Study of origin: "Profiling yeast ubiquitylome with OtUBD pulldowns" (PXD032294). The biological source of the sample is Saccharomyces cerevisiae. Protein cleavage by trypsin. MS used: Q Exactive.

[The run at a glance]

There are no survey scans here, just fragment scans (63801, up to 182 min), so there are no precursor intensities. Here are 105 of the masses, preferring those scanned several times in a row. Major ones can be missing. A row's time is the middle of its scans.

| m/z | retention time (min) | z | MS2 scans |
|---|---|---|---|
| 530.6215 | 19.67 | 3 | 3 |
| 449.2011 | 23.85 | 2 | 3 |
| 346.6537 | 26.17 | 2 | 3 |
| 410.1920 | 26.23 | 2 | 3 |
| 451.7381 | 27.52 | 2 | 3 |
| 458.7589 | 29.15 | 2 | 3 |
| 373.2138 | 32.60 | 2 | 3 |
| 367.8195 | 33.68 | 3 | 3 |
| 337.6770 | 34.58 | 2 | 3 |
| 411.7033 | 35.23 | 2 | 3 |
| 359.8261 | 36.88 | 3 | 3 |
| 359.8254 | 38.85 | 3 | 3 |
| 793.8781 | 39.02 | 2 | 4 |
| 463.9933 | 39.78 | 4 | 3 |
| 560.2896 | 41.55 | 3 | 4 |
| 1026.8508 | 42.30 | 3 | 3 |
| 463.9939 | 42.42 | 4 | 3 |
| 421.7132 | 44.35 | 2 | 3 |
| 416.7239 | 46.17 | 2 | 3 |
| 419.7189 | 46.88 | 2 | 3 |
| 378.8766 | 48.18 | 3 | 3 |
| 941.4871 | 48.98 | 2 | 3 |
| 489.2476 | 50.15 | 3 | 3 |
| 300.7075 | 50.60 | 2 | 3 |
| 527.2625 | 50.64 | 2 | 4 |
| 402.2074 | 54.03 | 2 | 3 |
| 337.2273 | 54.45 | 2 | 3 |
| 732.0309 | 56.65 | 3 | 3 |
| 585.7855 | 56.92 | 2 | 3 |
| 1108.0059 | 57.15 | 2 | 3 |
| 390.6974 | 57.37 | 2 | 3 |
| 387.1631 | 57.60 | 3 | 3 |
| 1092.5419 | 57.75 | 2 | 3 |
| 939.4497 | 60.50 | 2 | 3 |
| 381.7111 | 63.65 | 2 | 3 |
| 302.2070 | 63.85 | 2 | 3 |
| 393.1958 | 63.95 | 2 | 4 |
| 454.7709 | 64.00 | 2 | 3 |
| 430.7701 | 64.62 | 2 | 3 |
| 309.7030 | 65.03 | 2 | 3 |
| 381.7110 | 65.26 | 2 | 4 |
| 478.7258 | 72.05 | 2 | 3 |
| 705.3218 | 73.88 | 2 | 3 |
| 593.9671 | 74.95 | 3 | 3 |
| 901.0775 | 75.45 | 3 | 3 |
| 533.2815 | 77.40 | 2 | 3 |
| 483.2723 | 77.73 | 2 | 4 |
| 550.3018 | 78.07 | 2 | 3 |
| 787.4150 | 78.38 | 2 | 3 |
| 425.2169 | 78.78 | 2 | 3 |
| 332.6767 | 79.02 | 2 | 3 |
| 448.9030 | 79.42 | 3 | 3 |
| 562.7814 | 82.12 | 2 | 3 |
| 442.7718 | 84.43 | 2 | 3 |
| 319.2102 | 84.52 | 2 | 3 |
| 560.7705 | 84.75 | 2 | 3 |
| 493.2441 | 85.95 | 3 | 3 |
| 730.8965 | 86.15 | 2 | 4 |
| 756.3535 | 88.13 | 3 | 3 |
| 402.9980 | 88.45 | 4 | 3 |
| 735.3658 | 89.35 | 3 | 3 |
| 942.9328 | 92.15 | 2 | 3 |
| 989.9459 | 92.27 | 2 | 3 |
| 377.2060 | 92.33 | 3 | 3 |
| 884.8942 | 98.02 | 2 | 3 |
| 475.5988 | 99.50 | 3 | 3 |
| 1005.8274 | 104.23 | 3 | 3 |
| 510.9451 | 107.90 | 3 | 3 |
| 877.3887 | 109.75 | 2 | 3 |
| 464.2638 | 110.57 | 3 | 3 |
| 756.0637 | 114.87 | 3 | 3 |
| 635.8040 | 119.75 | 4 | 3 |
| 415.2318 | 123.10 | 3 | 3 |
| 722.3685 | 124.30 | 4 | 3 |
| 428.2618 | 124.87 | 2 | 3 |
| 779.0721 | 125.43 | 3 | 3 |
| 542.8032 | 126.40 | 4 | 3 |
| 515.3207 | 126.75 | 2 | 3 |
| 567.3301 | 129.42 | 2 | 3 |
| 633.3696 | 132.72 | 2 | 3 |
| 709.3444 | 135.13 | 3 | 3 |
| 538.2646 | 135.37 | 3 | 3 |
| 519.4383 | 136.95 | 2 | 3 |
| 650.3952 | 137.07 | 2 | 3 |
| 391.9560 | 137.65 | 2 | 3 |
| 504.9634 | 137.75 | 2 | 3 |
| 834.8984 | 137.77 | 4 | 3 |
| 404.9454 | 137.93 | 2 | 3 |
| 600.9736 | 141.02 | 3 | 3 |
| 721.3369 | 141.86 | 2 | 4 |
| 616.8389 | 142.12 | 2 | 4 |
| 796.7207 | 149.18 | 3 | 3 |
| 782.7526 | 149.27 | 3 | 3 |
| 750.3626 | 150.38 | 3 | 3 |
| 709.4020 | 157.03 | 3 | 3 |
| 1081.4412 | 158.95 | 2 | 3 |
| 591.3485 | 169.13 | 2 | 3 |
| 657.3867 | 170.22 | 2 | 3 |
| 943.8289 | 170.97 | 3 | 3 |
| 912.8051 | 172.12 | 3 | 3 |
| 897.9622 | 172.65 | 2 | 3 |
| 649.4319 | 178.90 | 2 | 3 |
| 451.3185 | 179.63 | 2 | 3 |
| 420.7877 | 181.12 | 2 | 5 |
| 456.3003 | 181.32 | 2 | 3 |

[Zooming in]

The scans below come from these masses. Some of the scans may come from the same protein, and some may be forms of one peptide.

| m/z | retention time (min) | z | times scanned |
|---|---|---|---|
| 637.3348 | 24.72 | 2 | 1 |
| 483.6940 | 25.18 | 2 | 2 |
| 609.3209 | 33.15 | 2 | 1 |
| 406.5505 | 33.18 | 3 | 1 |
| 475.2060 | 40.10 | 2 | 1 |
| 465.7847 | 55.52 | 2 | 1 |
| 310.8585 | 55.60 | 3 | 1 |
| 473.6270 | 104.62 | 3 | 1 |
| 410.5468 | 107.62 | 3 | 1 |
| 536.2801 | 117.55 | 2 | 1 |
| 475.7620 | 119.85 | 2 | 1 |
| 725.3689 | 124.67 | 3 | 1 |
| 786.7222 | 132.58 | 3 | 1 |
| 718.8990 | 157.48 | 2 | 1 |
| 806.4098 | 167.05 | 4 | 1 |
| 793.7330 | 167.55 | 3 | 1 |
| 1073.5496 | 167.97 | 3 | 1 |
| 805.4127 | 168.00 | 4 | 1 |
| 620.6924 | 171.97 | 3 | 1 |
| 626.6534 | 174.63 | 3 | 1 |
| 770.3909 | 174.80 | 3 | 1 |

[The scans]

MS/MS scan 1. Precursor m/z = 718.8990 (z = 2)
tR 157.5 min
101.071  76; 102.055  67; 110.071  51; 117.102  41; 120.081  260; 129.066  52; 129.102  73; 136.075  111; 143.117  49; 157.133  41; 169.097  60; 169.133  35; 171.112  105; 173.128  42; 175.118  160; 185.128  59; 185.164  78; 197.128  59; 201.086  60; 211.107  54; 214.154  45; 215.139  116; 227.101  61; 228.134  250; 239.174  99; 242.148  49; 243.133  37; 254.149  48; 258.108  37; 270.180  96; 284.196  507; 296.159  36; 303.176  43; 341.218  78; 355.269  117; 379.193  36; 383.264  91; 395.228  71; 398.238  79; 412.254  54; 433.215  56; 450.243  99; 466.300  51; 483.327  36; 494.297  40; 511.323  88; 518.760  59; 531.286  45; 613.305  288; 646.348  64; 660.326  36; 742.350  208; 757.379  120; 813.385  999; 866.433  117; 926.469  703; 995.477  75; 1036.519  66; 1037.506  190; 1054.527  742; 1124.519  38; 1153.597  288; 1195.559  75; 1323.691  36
Annotation: 175.12 = y1; 303.18 = y2; 450.24 = y3; 613.31 = y4; 742.35 = y5; 813.39 = y6; 926.47 = y7; 1054.53 = y8; 1153.60 = y9; 1323.69 = y11; 171.11 = b2; 284.20 = b3; 383.26 = b4; 511.32 = b5; 433.22 = y3-NH3; 1036.52 = y8-H2O; 1037.51 = y8-NH3; 518.76 = y8-H2O++; 494.30 = b5-NH3; 143.12 = a2; 355.27 = a4; 483.33 = a5; 157.13 = internal-IA-CO; 185.13 = internal-IA; 201.09 = internal-AE; 214.15 = internal-QI-CO; 228.13 = internal-VQ; 242.15 = internal-QI; 270.18 = internal-GIV; 341.22 = internal-IVQ; 398.24 = internal-GIVQ; 412.25 = internal-VQIA; 101.07 = immonium Q; 102.06 = immonium E; 120.08 = immonium F; 136.08 = immonium Y
Match: LGIVQIAEYFQR
Reliability: very high
Other contenders: none close
From: Protein MSN5 (MSN5, P52918)

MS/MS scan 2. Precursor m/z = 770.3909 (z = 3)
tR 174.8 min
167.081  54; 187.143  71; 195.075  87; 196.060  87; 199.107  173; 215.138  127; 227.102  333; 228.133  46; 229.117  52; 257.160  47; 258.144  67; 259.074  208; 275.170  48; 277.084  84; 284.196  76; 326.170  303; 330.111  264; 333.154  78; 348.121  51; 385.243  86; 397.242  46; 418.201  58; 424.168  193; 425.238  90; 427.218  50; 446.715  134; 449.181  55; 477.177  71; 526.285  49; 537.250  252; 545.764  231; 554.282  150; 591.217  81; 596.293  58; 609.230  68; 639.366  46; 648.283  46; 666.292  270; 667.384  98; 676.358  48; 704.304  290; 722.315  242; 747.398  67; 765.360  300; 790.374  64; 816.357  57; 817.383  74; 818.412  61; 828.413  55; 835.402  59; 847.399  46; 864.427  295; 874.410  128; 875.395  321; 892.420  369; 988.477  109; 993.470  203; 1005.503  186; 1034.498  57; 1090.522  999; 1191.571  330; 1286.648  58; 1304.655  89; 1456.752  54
Annotation: 275.17 = y2; 424.17 = y3; 537.25 = y4; 666.29 = y5; 765.36 = y6; 864.43 = y7; 993.47 = y8; 1090.52 = y9; 545.76 = y9++; 1191.57 = y10; 596.29 = y10++; 1304.66 = y11; 277.08 = b2; 348.12 = b3; 609.23 = b5; 722.32 = b6; 835.40 = b7; 892.42 = b8; 1005.50 = b9; 257.16 = y2-H2O; 258.14 = y2-NH3; 648.28 = y5-H2O; 847.40 = y7-NH3; 1286.65 = y11-H2O; 1456.75 = y13-H2O; 259.07 = b2-H2O; 330.11 = b3-H2O; 477.18 = b4-H2O; 591.22 = b5-H2O; 704.30 = b6-H2O; 817.38 = b7-H2O; 874.41 = b8-H2O; 875.40 = b8-NH3; 988.48 = b9-NH3; 187.14 = internal-LT-CO; 199.11 = internal-TP; 215.14 = internal-LT; 227.10 = internal-PE; 228.13 = internal-NL; 229.12 = internal-EV; 284.20 = internal-LLG; 326.17 = internal-PEV; 333.15 = internal-AFN; 385.24 = internal-GLLT; 425.24 = internal-PEVV; 427.22 = internal-TPEV; 554.28 = internal-PEVVE
Match: EM[Oxidation]AFNLLGLLTPEVVELC[Methylthio]QK
Reliability: very high
Other contenders: none close
From: Fatty acid synthase subunit alpha (FAS2, P19097)

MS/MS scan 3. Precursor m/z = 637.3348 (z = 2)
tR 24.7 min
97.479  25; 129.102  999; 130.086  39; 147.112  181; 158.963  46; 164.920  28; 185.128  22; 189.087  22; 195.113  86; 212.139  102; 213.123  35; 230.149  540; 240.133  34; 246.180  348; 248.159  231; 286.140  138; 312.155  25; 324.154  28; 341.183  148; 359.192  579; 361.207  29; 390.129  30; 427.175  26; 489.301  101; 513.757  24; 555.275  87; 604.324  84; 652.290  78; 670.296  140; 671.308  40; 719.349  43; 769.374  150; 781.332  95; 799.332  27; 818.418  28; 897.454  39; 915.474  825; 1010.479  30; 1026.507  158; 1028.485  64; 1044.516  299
Annotation: 147.11 = y1; 246.18 = y2; 361.21 = y3; 489.30 = y4; 604.32 = y5; 719.35 = y6; 818.42 = y7; 915.47 = y8; 1044.52 = y9; 230.15 = b2; 359.19 = b3; 1028.49 = b9; 129.10 = y1-H2O; 130.09 = y1-NH3; 1026.51 = y9-H2O; 513.76 = y9-H2O++; 212.14 = b2-H2O; 213.12 = b2-NH3; 341.18 = b3-H2O; 1010.48 = b9-H2O; 555.28 = b10-H2O++; 312.16 = internal-PVD
Match: TKEPVDDKDVK
Reliability: very high
Other contenders: none close
From: Fatty acid synthase subunit alpha (FAS2, P19097)

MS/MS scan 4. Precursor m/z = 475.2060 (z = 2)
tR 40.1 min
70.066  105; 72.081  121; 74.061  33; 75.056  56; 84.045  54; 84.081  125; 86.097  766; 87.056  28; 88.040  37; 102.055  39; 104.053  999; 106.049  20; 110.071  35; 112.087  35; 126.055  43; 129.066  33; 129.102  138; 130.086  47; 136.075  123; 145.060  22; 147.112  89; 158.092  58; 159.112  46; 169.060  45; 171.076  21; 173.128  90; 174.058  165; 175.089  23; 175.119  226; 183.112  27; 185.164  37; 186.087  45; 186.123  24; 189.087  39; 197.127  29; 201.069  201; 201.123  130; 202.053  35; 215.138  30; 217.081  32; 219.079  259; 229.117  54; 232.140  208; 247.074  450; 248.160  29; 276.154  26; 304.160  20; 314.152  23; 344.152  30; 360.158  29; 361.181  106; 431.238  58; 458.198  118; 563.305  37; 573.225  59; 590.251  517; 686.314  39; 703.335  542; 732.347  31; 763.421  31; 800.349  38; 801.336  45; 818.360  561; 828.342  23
Annotation: 175.12 = y1; 304.16 = y2; 361.18 = y3; 590.25 = y5; 703.34 = y6; 818.36 = y7; 247.07 = b2; 360.16 = b3; 158.09 = y1-NH3; 344.15 = y3-NH3; 458.20 = y4-NH3; 573.23 = y5-NH3; 686.31 = y6-NH3; 800.35 = y7-H2O; 801.34 = y7-NH3; 219.08 = a2; 201.12 = internal-DL-CO; 229.12 = internal-DL; 84.05 = immonium E-H2O; 86.10 = immonium L/I; 87.06 = immonium N; 88.04 = immonium D; 102.06 = immonium E; 104.05 = immonium M; 112.09 = immonium R-NH3
Match: MDLDNGER
Reliability: very high
Other contenders: none close
From: Fatty acid synthase subunit alpha (FAS2, P19097)

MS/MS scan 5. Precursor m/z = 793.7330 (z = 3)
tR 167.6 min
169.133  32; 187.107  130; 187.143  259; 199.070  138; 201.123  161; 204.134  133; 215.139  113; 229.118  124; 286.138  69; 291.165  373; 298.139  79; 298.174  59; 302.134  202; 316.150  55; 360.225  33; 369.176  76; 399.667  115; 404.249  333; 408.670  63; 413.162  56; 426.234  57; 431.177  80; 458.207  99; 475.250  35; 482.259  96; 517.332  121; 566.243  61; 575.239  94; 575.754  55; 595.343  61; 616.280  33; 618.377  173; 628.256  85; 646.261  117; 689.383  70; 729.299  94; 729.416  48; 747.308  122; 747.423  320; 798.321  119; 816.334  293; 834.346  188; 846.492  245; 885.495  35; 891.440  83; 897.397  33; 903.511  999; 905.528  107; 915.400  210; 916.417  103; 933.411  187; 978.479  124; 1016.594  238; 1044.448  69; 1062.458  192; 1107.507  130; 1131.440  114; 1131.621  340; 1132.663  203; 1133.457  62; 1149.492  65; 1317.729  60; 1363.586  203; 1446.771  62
Annotation: 204.13 = y2; 291.17 = y3; 404.25 = y4; 517.33 = y5; 618.38 = y6; 747.42 = y7; 846.49 = y8; 903.51 = y9; 1016.59 = y10; 1131.62 = y11; 1317.73 = y13; 1446.77 = y14; 298.17 = b3; 426.23 = b5; 575.24 = b6; 646.26 = b7; 747.31 = b8; 834.35 = b9; 933.41 = b10; 1062.46 = b11; 1149.49 = b12; 1363.59 = b14; 187.11 = y2-NH3; 729.42 = y7-H2O; 885.50 = y9-H2O; 628.26 = b7-H2O; 729.30 = b8-H2O; 816.33 = b9-H2O; 915.40 = b10-H2O; 1044.45 = b11-H2O; 187.14 = internal-TI-CO; 201.12 = internal-LS; 215.14 = internal-TI; 229.12 = internal-VE; 286.14 = internal-DIG; 298.14 = internal-SVE-H2O; 302.13 = internal-SVD; 316.15 = internal-SVE; 431.18 = internal-ESVD
Match: TPVGAC[Methylthio]ATSVESVDIGVETILSGK
Reliability: very high
Other contenders: none close
From: Fatty acid synthase subunit alpha (FAS2, P19097)

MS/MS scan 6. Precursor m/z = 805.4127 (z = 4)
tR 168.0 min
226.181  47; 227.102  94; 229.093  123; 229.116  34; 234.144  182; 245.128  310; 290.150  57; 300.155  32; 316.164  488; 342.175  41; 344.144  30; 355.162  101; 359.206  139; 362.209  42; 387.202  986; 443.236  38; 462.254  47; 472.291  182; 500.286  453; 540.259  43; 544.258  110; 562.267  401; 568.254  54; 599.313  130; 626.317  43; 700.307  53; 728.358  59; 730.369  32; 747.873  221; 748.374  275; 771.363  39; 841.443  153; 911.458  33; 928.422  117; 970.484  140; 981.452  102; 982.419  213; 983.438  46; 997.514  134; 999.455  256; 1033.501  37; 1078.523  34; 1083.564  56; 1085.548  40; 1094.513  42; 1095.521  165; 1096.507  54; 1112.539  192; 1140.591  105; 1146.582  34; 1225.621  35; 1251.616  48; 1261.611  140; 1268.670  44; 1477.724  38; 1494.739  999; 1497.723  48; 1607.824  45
Annotation: 234.14 = y2; 462.25 = y4; 599.31 = y5; 300.16 = y5++; 728.36 = y6; 841.44 = y7; 970.48 = y8; 1083.56 = y9; 1140.59 = y10; 1494.74 = y13; 747.87 = y13++; 1607.82 = y14; 997.51 = y18++; 229.09 = b3; 342.18 = b4; 700.31 = b7; 928.42 = b9; 999.46 = b10; 1112.54 = b11; 1225.62 = b12; 1251.62 = y11-NH3; 626.32 = y11-NH3++; 1477.72 = y13-NH3; 568.25 = b6-NH3; 981.45 = b10-H2O; 982.42 = b10-NH3; 1094.51 = b11-H2O; 1095.52 = b11-NH3; 227.10 = internal-PE; 245.13 = internal-PF; 290.15 = internal-FAA; 316.16 = internal-PFA; 344.14 = internal-DLD; 355.16 = internal-PEQ; 387.20 = internal-PFAA; 500.29 = internal-PFAAI; 748.37 = y13++ isotope
Match: NGGLGWDLDAIIPFAAIPEQGIELEHIDSK
Reliability: very high
Other contenders: none close
From: Fatty acid synthase subunit alpha (FAS2, P19097)

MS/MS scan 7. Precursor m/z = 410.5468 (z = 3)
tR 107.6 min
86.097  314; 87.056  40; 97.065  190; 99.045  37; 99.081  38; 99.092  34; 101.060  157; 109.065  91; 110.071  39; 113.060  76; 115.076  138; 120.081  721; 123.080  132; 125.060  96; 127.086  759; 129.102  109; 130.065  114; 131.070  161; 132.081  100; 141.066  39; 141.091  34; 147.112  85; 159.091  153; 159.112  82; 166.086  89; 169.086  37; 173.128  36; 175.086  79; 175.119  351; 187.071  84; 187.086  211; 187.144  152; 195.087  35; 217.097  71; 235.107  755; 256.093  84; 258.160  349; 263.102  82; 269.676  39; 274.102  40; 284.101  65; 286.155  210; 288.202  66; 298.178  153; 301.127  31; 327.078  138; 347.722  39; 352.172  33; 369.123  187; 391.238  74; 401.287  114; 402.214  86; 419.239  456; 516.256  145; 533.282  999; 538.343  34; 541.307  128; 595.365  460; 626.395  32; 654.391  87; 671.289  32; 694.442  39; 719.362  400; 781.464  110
Annotation: 175.12 = y1; 288.20 = y2; 401.29 = y3; 538.34 = y4; 269.68 = y4++; 595.37 = y5; 694.44 = y6; 347.72 = y6++; 781.46 = y7; 391.24 = y7++; 263.10 = b2; 235.11 = a2; 256.09 = internal-ADS-H2O; 274.10 = internal-ADS; 86.10 = immonium L/I; 110.07 = immonium H; 120.08 = immonium F
Match: DFADSVGHIIR
Reliability: very high
Other contenders: none close
From: Protein MSN5 (MSN5, P52918)

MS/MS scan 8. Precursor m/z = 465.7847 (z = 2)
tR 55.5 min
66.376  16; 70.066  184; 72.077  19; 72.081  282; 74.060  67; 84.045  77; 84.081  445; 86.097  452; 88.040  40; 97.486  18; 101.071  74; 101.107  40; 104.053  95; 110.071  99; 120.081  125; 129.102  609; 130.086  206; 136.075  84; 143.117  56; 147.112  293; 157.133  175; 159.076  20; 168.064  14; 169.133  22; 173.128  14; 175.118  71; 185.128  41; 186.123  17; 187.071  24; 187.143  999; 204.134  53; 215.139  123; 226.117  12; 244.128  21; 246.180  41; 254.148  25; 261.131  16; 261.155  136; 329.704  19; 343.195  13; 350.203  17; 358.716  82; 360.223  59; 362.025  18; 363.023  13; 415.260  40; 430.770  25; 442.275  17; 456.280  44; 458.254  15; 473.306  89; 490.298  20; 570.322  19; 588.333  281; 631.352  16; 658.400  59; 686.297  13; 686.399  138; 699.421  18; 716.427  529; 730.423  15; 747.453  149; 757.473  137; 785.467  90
Annotation: 147.11 = y1; 204.13 = y2; 261.16 = y3; 360.22 = y4; 473.31 = y5; 588.33 = y6; 716.43 = y7; 358.72 = y7++; 415.26 = y8++; 215.14 = b2; 458.25 = b4; 129.10 = y1-H2O; 130.09 = y1-NH3; 186.12 = y2-H2O; 244.13 = y3-NH3; 343.20 = y4-NH3; 456.28 = y5-NH3; 570.32 = y6-H2O; 350.20 = y7-NH3++; 74.06 = a1; 187.14 = a2; 72.08 = immonium V; 84.08 = immonium K-NH3; 86.10 = immonium L/I; 88.04 = immonium D; 101.11 = immonium K
Match: TIKDLVGGK
Reliability: very high
Other contenders: none close
From: Fatty acid synthase subunit alpha (FAS2, P19097)
Likely interfering peptide: ALTRPFVK, 2+, precursor 466.29. Ions: 185.13 = b2; 246.18 = y2; 442.28 = b4; 490.30 = y4; 686.40 = b6; 747.45 = y6; 785.47 = b7

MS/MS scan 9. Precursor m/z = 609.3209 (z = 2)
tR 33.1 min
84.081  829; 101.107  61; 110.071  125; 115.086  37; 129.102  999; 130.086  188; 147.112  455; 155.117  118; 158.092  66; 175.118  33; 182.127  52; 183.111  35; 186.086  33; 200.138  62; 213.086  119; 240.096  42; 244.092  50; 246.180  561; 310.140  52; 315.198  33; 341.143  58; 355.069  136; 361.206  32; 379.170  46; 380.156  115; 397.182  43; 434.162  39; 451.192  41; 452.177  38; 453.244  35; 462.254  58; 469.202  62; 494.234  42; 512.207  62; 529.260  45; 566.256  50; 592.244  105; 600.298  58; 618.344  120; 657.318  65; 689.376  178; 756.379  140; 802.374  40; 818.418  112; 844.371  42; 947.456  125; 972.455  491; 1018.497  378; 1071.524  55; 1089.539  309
Annotation: 147.11 = y1; 246.18 = y2; 361.21 = y3; 462.25 = y4; 618.34 = y6; 689.38 = y7; 818.42 = y8; 947.46 = y9; 1018.50 = y10; 1089.54 = y11; 200.14 = b2; 529.26 = b5; 600.30 = b6; 657.32 = b7; 756.38 = b8; 972.46 = b10; 1071.52 = b11; 129.10 = y1-H2O; 130.09 = y1-NH3; 182.13 = b2-H2O; 183.11 = b2-NH3; 101.11 = a1; 84.08 = immonium K-NH3
Match: KAAEEAGVTDVK
Reliability: very high
Other contenders: none close
From: Fatty acid synthase subunit alpha (FAS2, P19097)

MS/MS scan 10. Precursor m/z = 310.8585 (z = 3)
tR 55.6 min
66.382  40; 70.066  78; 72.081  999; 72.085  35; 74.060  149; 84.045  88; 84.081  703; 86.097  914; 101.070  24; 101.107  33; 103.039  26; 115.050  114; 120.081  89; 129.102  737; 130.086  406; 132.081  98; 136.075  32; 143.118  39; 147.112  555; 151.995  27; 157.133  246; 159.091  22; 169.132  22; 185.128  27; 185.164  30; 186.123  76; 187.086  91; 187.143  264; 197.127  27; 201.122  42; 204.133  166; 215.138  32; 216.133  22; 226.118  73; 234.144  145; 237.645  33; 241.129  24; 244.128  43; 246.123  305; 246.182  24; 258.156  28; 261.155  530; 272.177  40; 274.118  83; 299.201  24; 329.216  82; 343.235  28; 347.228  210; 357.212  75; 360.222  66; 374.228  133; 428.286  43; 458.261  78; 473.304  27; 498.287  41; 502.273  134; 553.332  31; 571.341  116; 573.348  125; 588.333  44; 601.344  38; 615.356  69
Same neutral mass as scan 8, at another charge and at about the same time. Recurring here: that scan's b2, b4, y1, y2, y3, y4, y5 and y6.
Annotation: 147.11 = y1; 74.06 = y1++; 204.13 = y2; 261.16 = y3; 360.22 = y4; 473.30 = y5; 588.33 = y6; 215.14 = b2; 343.24 = b3; 458.26 = b4; 571.34 = b5; 129.10 = y1-H2O; 130.09 = y1-NH3; 186.12 = y2-H2O; 244.13 = y3-NH3; 197.13 = b2-H2O; 553.33 = b5-H2O; 187.14 = a2; 115.05 = internal-GG; 357.21 = internal-IKD; 72.08 = immonium V; 84.08 = immonium K-NH3; 86.10 = immonium L/I; 101.11 = immonium K
Match: TIKDLVGGK
Reliability: very high
Other contenders: none close
From: Fatty acid synthase subunit alpha (FAS2, P19097)

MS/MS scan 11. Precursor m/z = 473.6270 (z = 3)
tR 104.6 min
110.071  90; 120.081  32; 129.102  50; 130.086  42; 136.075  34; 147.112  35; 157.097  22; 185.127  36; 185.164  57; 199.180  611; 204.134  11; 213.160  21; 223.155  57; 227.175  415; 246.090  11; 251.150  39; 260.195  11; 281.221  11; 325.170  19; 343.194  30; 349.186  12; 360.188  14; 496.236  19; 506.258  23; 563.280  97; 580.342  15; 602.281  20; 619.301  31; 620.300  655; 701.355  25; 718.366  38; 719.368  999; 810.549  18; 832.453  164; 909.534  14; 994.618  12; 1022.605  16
Annotation: 147.11 = y1; 260.20 = y2; 810.55 = y7; 251.15 = b2; 496.24 = b4; 580.34 = b10++; 129.10 = y1-H2O; 130.09 = y1-NH3; 223.16 = a2; 110.07 = immonium H
Match: HIMNIAIRPILK
Reliability: high
Other contenders: none close
From: Protein MSN5 (MSN5, P52918)

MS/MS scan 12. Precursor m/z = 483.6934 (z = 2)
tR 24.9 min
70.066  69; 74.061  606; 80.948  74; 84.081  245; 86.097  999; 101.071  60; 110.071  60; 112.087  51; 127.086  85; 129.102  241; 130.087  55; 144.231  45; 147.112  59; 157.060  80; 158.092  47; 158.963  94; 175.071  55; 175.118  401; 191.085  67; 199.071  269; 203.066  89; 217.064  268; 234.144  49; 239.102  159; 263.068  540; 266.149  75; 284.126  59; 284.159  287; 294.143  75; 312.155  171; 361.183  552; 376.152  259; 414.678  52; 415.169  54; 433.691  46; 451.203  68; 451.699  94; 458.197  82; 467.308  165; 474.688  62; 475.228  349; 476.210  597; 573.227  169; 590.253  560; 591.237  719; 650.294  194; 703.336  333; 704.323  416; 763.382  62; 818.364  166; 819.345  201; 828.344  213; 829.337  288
Annotation: 175.12 = y1; 361.18 = y3; 476.21 = y4; 591.24 = y5; 704.32 = y6; 819.35 = y7; 263.07 = b2; 376.15 = b3; 158.09 = y1-NH3; 458.20 = y4-H2O; 573.23 = y5-H2O; 199.07 = b2-CH4SO; 312.16 = b3-CH4SO; 451.70 = prec-CH4SO++; 474.69 = prec-H2O++; 86.10 = immonium L/I; 112.09 = immonium R-NH3
Match: M[Oxidation]DLDN[Deamidated]GER
Reliability: very high
Other contenders: none close
From: Fatty acid synthase subunit alpha (FAS2, P19097)

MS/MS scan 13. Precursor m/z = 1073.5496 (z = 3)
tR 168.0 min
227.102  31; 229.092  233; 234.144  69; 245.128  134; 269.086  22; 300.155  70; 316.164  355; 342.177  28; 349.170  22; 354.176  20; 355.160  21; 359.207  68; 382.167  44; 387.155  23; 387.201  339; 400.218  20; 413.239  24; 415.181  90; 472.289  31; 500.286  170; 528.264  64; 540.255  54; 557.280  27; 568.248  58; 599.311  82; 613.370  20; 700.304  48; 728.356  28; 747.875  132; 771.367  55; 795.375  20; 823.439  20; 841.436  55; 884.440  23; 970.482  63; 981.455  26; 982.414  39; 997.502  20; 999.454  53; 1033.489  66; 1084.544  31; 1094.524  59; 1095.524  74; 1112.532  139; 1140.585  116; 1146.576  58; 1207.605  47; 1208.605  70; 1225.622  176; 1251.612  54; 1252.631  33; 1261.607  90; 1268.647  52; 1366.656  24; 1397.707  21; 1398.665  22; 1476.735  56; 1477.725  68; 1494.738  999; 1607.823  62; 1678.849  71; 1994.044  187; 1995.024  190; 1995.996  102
The same neutral mass as scan 6, in a different charge state and at about the same time. Recurring here: that scan's y6, y7, y8, y10, y13, y13++, y14 and y18++.
Annotation: 234.14 = y2; 349.17 = y3; 599.31 = y5; 728.36 = y6; 841.44 = y7; 970.48 = y8; 1140.59 = y10; 1268.65 = y11; 1397.71 = y12; 1494.74 = y13; 747.88 = y13++; 1607.82 = y14; 1678.85 = y15; 1994.04 = y18; 997.50 = y18++; 229.09 = b3; 342.18 = b4; 700.30 = b7; 999.45 = b10; 1112.53 = b11; 1225.62 = b12; 823.44 = y7-H2O; 1251.61 = y11-NH3; 1476.74 = y13-H2O; 1477.73 = y13-NH3; 382.17 = b5-NH3; 568.25 = b6-NH3; 795.38 = b8-H2O; 981.46 = b10-H2O; 982.41 = b10-NH3; 1094.52 = b11-H2O; 1095.52 = b11-NH3; 1207.61 = b12-H2O; 1208.61 = b12-NH3; 1084.54 = a11; 227.10 = internal-PE; 245.13 = internal-PF; 300.16 = internal-LDA; 316.16 = internal-PFA; 355.16 = internal-PEQ; 387.20 = internal-PFAA; 413.24 = internal-LDAI; 415.18 = internal-DLDA; 500.29 = internal-PFAAI
Match: NGGLGWDLDAIIPFAAIPEQGIELEHIDSK
Reliability: very high
Other contenders: none close
From: Fatty acid synthase subunit alpha (FAS2, P19097)

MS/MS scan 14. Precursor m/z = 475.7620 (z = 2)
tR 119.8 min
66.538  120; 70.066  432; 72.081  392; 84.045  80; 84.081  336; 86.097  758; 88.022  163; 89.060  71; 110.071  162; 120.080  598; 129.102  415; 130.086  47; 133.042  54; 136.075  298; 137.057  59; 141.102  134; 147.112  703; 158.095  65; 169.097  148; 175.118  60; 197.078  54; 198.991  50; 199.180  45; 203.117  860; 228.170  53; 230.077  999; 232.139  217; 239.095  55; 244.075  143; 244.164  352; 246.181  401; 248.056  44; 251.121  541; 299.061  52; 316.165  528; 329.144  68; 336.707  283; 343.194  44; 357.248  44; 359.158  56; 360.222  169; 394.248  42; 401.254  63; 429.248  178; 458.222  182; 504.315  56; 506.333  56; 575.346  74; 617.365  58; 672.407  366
Annotation: 147.11 = y1; 244.16 = y2; 357.25 = y3; 504.32 = y4; 575.35 = y5; 672.41 = y6; 336.71 = y6++; 129.10 = y1-H2O; 130.09 = y1-NH3; 251.12 = a2; 316.17 = internal-PAF; 429.25 = internal-PAFL; 70.07 = immonium P; 84.08 = immonium K-NH3; 86.10 = immonium L/I; 120.08 = immonium F
Match: FMPAFLPK
Reliability: very high
Other contenders: none close
From: Protein MSN5 (MSN5, P52918)

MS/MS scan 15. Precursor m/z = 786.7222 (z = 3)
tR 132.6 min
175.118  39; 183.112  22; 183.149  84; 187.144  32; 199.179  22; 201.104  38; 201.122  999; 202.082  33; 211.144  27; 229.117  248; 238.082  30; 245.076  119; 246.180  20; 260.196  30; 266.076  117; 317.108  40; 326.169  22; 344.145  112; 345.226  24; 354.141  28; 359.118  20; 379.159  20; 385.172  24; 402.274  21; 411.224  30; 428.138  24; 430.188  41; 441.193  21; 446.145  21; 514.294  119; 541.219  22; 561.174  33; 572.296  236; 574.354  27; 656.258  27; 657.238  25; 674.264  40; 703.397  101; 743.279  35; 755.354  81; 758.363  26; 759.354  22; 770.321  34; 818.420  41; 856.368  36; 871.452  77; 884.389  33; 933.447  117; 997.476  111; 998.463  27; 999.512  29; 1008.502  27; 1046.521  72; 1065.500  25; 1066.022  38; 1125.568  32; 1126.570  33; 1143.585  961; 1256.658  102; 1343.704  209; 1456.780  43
Annotation: 260.20 = y2; 574.35 = y5; 703.40 = y6; 818.42 = y7; 933.45 = y8; 1046.52 = y9; 1143.59 = y10; 572.30 = y10++; 1256.66 = y11; 1343.70 = y12; 1456.78 = y13; 229.12 = b2; 344.15 = b3; 674.26 = b6; 1125.57 = y10-H2O; 1126.57 = y10-NH3; 656.26 = b6-H2O; 657.24 = b6-NH3; 201.12 = a2; 183.15 = internal-IP-CO; 202.08 = internal-NS; 211.14 = internal-IP; 245.08 = internal-DE; 317.11 = internal-NSD; 326.17 = internal-PID; 359.12 = internal-DEN; 430.19 = internal-NSDL; 441.19 = internal-PIDD
Match: DIDENSDLLSIPIDDEGKELK
Reliability: very high
Other contenders: none close
From: Protein MSN5 (MSN5, P52918)

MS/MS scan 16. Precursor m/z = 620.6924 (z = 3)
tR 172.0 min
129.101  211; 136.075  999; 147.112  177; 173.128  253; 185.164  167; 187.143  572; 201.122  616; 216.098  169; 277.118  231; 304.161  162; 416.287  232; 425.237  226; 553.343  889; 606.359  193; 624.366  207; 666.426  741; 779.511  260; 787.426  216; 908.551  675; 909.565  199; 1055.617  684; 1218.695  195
Annotation: 147.11 = y1; 416.29 = y4; 553.34 = y5; 666.43 = y6; 779.51 = y7; 908.55 = y8; 1055.62 = y9; 1218.70 = y10; 216.10 = b2; 129.10 = y1-H2O; 425.24 = b4-NH3; 624.37 = b6-H2O; 787.43 = b7-H2O; 173.13 = internal-SL-CO; 201.12 = internal-SL; 277.12 = internal-FE; 136.08 = immonium Y
Match: QSLLSLYFEIIHGVLK
Reliability: very high
Other contenders: none close
From: Fatty acid synthase subunit alpha (FAS2, P19097)

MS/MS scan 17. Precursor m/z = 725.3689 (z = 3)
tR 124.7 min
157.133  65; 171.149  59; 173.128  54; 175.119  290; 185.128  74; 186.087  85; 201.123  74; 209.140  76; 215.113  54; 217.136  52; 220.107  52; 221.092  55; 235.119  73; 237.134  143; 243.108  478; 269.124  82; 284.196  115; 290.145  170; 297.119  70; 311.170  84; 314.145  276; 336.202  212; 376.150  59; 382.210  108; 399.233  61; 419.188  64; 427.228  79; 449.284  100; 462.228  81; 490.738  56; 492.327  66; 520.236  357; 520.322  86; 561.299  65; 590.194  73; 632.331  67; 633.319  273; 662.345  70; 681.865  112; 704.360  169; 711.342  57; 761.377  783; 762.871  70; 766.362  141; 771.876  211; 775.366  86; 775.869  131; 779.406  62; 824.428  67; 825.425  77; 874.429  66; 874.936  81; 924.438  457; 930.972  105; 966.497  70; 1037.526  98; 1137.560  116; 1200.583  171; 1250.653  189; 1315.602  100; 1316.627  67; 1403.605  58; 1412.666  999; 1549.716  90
Annotation: 175.12 = y1; 290.15 = y2; 419.19 = y3; 520.24 = y4; 633.32 = y5; 704.36 = y6; 761.38 = y7; 924.44 = y8; 1037.53 = y9; 1200.58 = y10; 1315.60 = y11; 1412.67 = y12; 1549.72 = y13; 775.37 = y13++; 874.43 = y15++; 930.97 = y16++; 966.50 = y17++; 243.11 = b3; 314.15 = b4; 427.23 = b5; 1137.56 = b11; 1250.65 = b12; 766.36 = y13-H2O++; 297.12 = b4-NH3; 762.87 = b15-NH3++; 215.11 = a3; 399.23 = a5; 157.13 = internal-AI-CO; 185.13 = internal-AI; 186.09 = internal-GQ; 209.14 = internal-VH-CO; 221.09 = internal-YG; 235.12 = internal-HP; 237.13 = internal-VH; 284.20 = internal-AIV; 336.20 = internal-VVH; 376.15 = internal-PDY; 449.28 = internal-IVVH; 775.87 = y13++ isotope; 874.94 = y15++ isotope
Match: GGQAIVVHPDYLYGAITEDR
Reliability: very high
Other contenders: none close
From: Fatty acid synthase subunit alpha (FAS2, P19097)

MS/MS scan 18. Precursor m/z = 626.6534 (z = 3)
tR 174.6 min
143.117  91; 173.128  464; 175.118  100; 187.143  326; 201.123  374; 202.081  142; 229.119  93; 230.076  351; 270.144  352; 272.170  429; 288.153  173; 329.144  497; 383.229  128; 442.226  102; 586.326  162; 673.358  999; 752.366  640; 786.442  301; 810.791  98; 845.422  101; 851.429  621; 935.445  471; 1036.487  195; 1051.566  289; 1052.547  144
Annotation: 175.12 = y1; 272.17 = y2; 586.33 = y5; 673.36 = y6; 786.44 = y7; 935.45 = y8; 1036.49 = y9; 230.08 = b2; 329.14 = b3; 442.23 = b4; 202.08 = a2; 173.13 = internal-LS-CO; 201.12 = internal-LS; 270.14 = internal-LSS-H2O; 288.15 = internal-LSS
Match: NDVLSSLLTC[Methylthio]LSSNIPR
Reliability: very high
Other contenders: none close
From: Protein MSN5 (MSN5, P52918)

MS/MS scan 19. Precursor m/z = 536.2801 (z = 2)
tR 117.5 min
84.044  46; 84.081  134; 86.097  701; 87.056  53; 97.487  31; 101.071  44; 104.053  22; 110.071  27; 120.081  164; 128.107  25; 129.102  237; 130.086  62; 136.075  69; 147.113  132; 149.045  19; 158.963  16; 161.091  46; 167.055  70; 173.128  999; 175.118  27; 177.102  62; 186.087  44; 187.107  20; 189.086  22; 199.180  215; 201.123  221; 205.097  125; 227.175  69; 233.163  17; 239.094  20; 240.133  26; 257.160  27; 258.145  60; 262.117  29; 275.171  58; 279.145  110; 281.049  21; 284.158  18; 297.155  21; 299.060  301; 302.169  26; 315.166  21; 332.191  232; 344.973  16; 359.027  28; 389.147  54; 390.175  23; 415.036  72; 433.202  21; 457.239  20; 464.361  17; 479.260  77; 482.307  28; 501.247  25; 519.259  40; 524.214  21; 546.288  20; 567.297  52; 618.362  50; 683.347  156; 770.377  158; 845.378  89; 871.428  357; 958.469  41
Annotation: 147.11 = y1; 275.17 = y2; 332.19 = y3; 479.26 = y4; 683.35 = y6; 770.38 = y7; 871.43 = y8; 201.12 = b2; 302.17 = b3; 129.10 = y1-H2O; 130.09 = y1-NH3; 257.16 = y2-H2O; 258.15 = y2-NH3; 315.17 = y3-NH3; 519.26 = y5-NH3; 284.16 = b3-H2O; 173.13 = a2; 161.09 = internal-TS-CO; 177.10 = internal-FG-CO; 186.09 = internal-GQ; 189.09 = internal-TS; 205.10 = internal-FG; 262.12 = internal-GFG; 390.18 = internal-GFGQ; 84.04 = immonium Q-NH3; 84.08 = immonium K-NH3; 86.10 = immonium L/I; 101.07 = immonium Q; 120.08 = immonium F
Match: SITSFGFGQK
Reliability: high
Other contenders: none close
From: Fatty acid synthase subunit alpha (FAS2, P19097)

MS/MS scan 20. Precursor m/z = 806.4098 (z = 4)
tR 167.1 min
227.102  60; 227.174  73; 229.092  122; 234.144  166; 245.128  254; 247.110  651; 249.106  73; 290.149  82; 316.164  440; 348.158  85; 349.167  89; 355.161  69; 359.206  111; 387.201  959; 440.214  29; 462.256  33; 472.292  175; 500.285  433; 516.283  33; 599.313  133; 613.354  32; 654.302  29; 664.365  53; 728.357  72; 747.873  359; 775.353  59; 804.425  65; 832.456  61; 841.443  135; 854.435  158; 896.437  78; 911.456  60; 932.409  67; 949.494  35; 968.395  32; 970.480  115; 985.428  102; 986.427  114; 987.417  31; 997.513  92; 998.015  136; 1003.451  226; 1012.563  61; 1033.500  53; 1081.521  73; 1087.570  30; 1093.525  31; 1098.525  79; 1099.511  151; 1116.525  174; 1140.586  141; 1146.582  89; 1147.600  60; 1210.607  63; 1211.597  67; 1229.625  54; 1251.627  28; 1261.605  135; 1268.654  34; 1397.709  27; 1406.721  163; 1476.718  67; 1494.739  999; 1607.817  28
Relative to scan 13, the neutral mass is about 3.98 Da heavier. Shared peaks include that scan's y8, y10, y11, y12, y13, y13++, y14 and y18++. Moved by the same mass: that scan's b10 to 1003.45, b11 to 1116.53, b12 to 1229.63.
Annotation: 234.14 = y2; 349.17 = y3; 462.26 = y4; 599.31 = y5; 728.36 = y6; 841.44 = y7; 970.48 = y8; 1140.59 = y10; 1268.65 = y11; 1397.71 = y12; 1494.74 = y13; 747.87 = y13++; 1607.82 = y14; 804.43 = y14++; 997.51 = y18++; 229.09 = b3; 932.41 = b9; 1003.45 = b10; 1116.53 = b11; 1229.63 = b12; 1251.63 = y11-NH3; 1476.72 = y13-H2O; 985.43 = b10-H2O; 986.43 = b10-NH3; 1098.53 = b11-H2O; 1099.51 = b11-NH3; 1211.60 = b12-H2O; 227.10 = internal-PE; 227.17 = internal-II; 245.13 = internal-PF; 290.15 = internal-FAA; 316.16 = internal-PFA; 355.16 = internal-PEQ; 387.20 = internal-PFAA; 500.29 = internal-PFAAI; 998.02 = y18++ isotope
Match: NGGLGW[Trp->Kynurenin]DLDAIIPFAAIPEQGIELEHIDSK
Reliability: moderate
Other contenders: none close
From: Fatty acid synthase subunit alpha (FAS2, P19097), if the peptide is right

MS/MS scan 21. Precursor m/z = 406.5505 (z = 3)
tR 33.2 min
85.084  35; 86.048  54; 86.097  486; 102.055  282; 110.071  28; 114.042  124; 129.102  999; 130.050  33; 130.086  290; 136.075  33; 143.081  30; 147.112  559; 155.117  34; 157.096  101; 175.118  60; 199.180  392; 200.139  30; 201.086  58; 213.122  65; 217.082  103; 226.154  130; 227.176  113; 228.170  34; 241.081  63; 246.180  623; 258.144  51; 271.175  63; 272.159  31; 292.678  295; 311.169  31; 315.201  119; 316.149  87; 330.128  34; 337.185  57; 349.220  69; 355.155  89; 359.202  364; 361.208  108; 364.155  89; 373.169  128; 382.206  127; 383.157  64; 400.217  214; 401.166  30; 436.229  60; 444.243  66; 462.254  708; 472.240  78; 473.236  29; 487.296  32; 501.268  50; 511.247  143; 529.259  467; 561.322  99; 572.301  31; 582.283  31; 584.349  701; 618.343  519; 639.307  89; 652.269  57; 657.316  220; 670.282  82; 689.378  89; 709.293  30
The same neutral mass as scan 9, in a different charge state and at about the same time. The peaks in common include that scan's b5, b7, y1, y2, y3, y4, y6 and y7.
Annotation: 147.11 = y1; 246.18 = y2; 361.21 = y3; 462.25 = y4; 561.32 = y5; 618.34 = y6; 689.38 = y7; 200.14 = b2; 271.18 = b3; 400.22 = b4; 529.26 = b5; 657.32 = b7; 129.10 = y1-H2O; 130.09 = y1-NH3; 228.17 = y2-H2O; 444.24 = y4-H2O; 272.16 = y5-H2O++; 382.21 = b4-H2O; 511.25 = b5-H2O; 582.28 = b6-H2O; 639.31 = b7-H2O; 501.27 = a5; 143.08 = internal-AA; 157.10 = internal-GV; 201.09 = internal-AE; 217.08 = internal-TD; 258.14 = internal-GVT; 316.15 = internal-VTD; 330.13 = internal-AEE; 373.17 = internal-GVTD; 401.17 = internal-AAEE; 102.06 = immonium E
Match: KAAEEAGVTDVK
Reliability: very high
Other contenders: none close
From: Fatty acid synthase subunit alpha (FAS2, P19097)

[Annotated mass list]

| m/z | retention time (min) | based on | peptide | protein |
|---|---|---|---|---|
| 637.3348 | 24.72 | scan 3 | TKEPVDDKDVK | FAS2 |
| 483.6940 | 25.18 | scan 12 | M[Oxidation]DLDN[Deamidated]GER | FAS2 |
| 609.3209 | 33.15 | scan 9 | KAAEEAGVTDVK | FAS2 |
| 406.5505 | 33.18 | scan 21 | KAAEEAGVTDVK | FAS2 |
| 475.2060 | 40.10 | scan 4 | MDLDNGER | FAS2 |
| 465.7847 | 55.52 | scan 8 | TIKDLVGGK | FAS2 |
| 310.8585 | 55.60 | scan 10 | TIKDLVGGK | FAS2 |
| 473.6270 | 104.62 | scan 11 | HIMNIAIRPILK | MSN5 |
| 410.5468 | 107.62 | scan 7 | DFADSVGHIIR | MSN5 |
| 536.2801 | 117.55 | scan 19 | SITSFGFGQK | FAS2 |
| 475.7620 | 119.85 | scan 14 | FMPAFLPK | MSN5 |
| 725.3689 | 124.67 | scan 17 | GGQAIVVHPDYLYGAITEDR | FAS2 |
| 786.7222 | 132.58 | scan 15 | DIDENSDLLSIPIDDEGKELK | MSN5 |
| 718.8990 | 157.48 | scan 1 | LGIVQIAEYFQR | MSN5 |
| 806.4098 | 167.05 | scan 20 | NGGLGW[Trp->Kynurenin]DLDAIIPFAAIPEQGIELEHIDSK (uncertain) | FAS2, if the peptide is right |
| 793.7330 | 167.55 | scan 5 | TPVGAC[Methylthio]ATSVESVDIGVETILSGK | FAS2 |
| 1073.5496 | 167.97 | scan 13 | NGGLGWDLDAIIPFAAIPEQGIELEHIDSK | FAS2 |
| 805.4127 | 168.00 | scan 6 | NGGLGWDLDAIIPFAAIPEQGIELEHIDSK | FAS2 |
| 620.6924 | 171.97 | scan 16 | QSLLSLYFEIIHGVLK | FAS2 |
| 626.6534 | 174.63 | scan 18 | NDVLSSLLTC[Methylthio]LSSNIPR | MSN5 |
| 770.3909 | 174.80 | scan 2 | EM[Oxidation]AFNLLGLLTPEVVELC[Methylthio]QK | FAS2 |

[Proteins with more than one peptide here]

- Scans 1, 7, 11, 14, 15 and 18: 6 peptides of Protein MSN5 (MSN5, P52918). These scans cover residues 262-278, 707-718, 720-740, 852-862, 917-928 and 938-945 of its 1224 residues.
- Scans 2, 3, 4, 5, 6, 8, 9, 10, 12, 13, 16, 17, 19 and 21: 10 peptides of Fatty acid synthase subunit alpha (FAS2, P19097). These scans cover residues 171-179, 352-359, 411-426, 758-787, 900-919, 1080-1090, 1300-1323, 1640-1669 and 1857-1868 of its 1887 residues. Scan 20 may belong here too.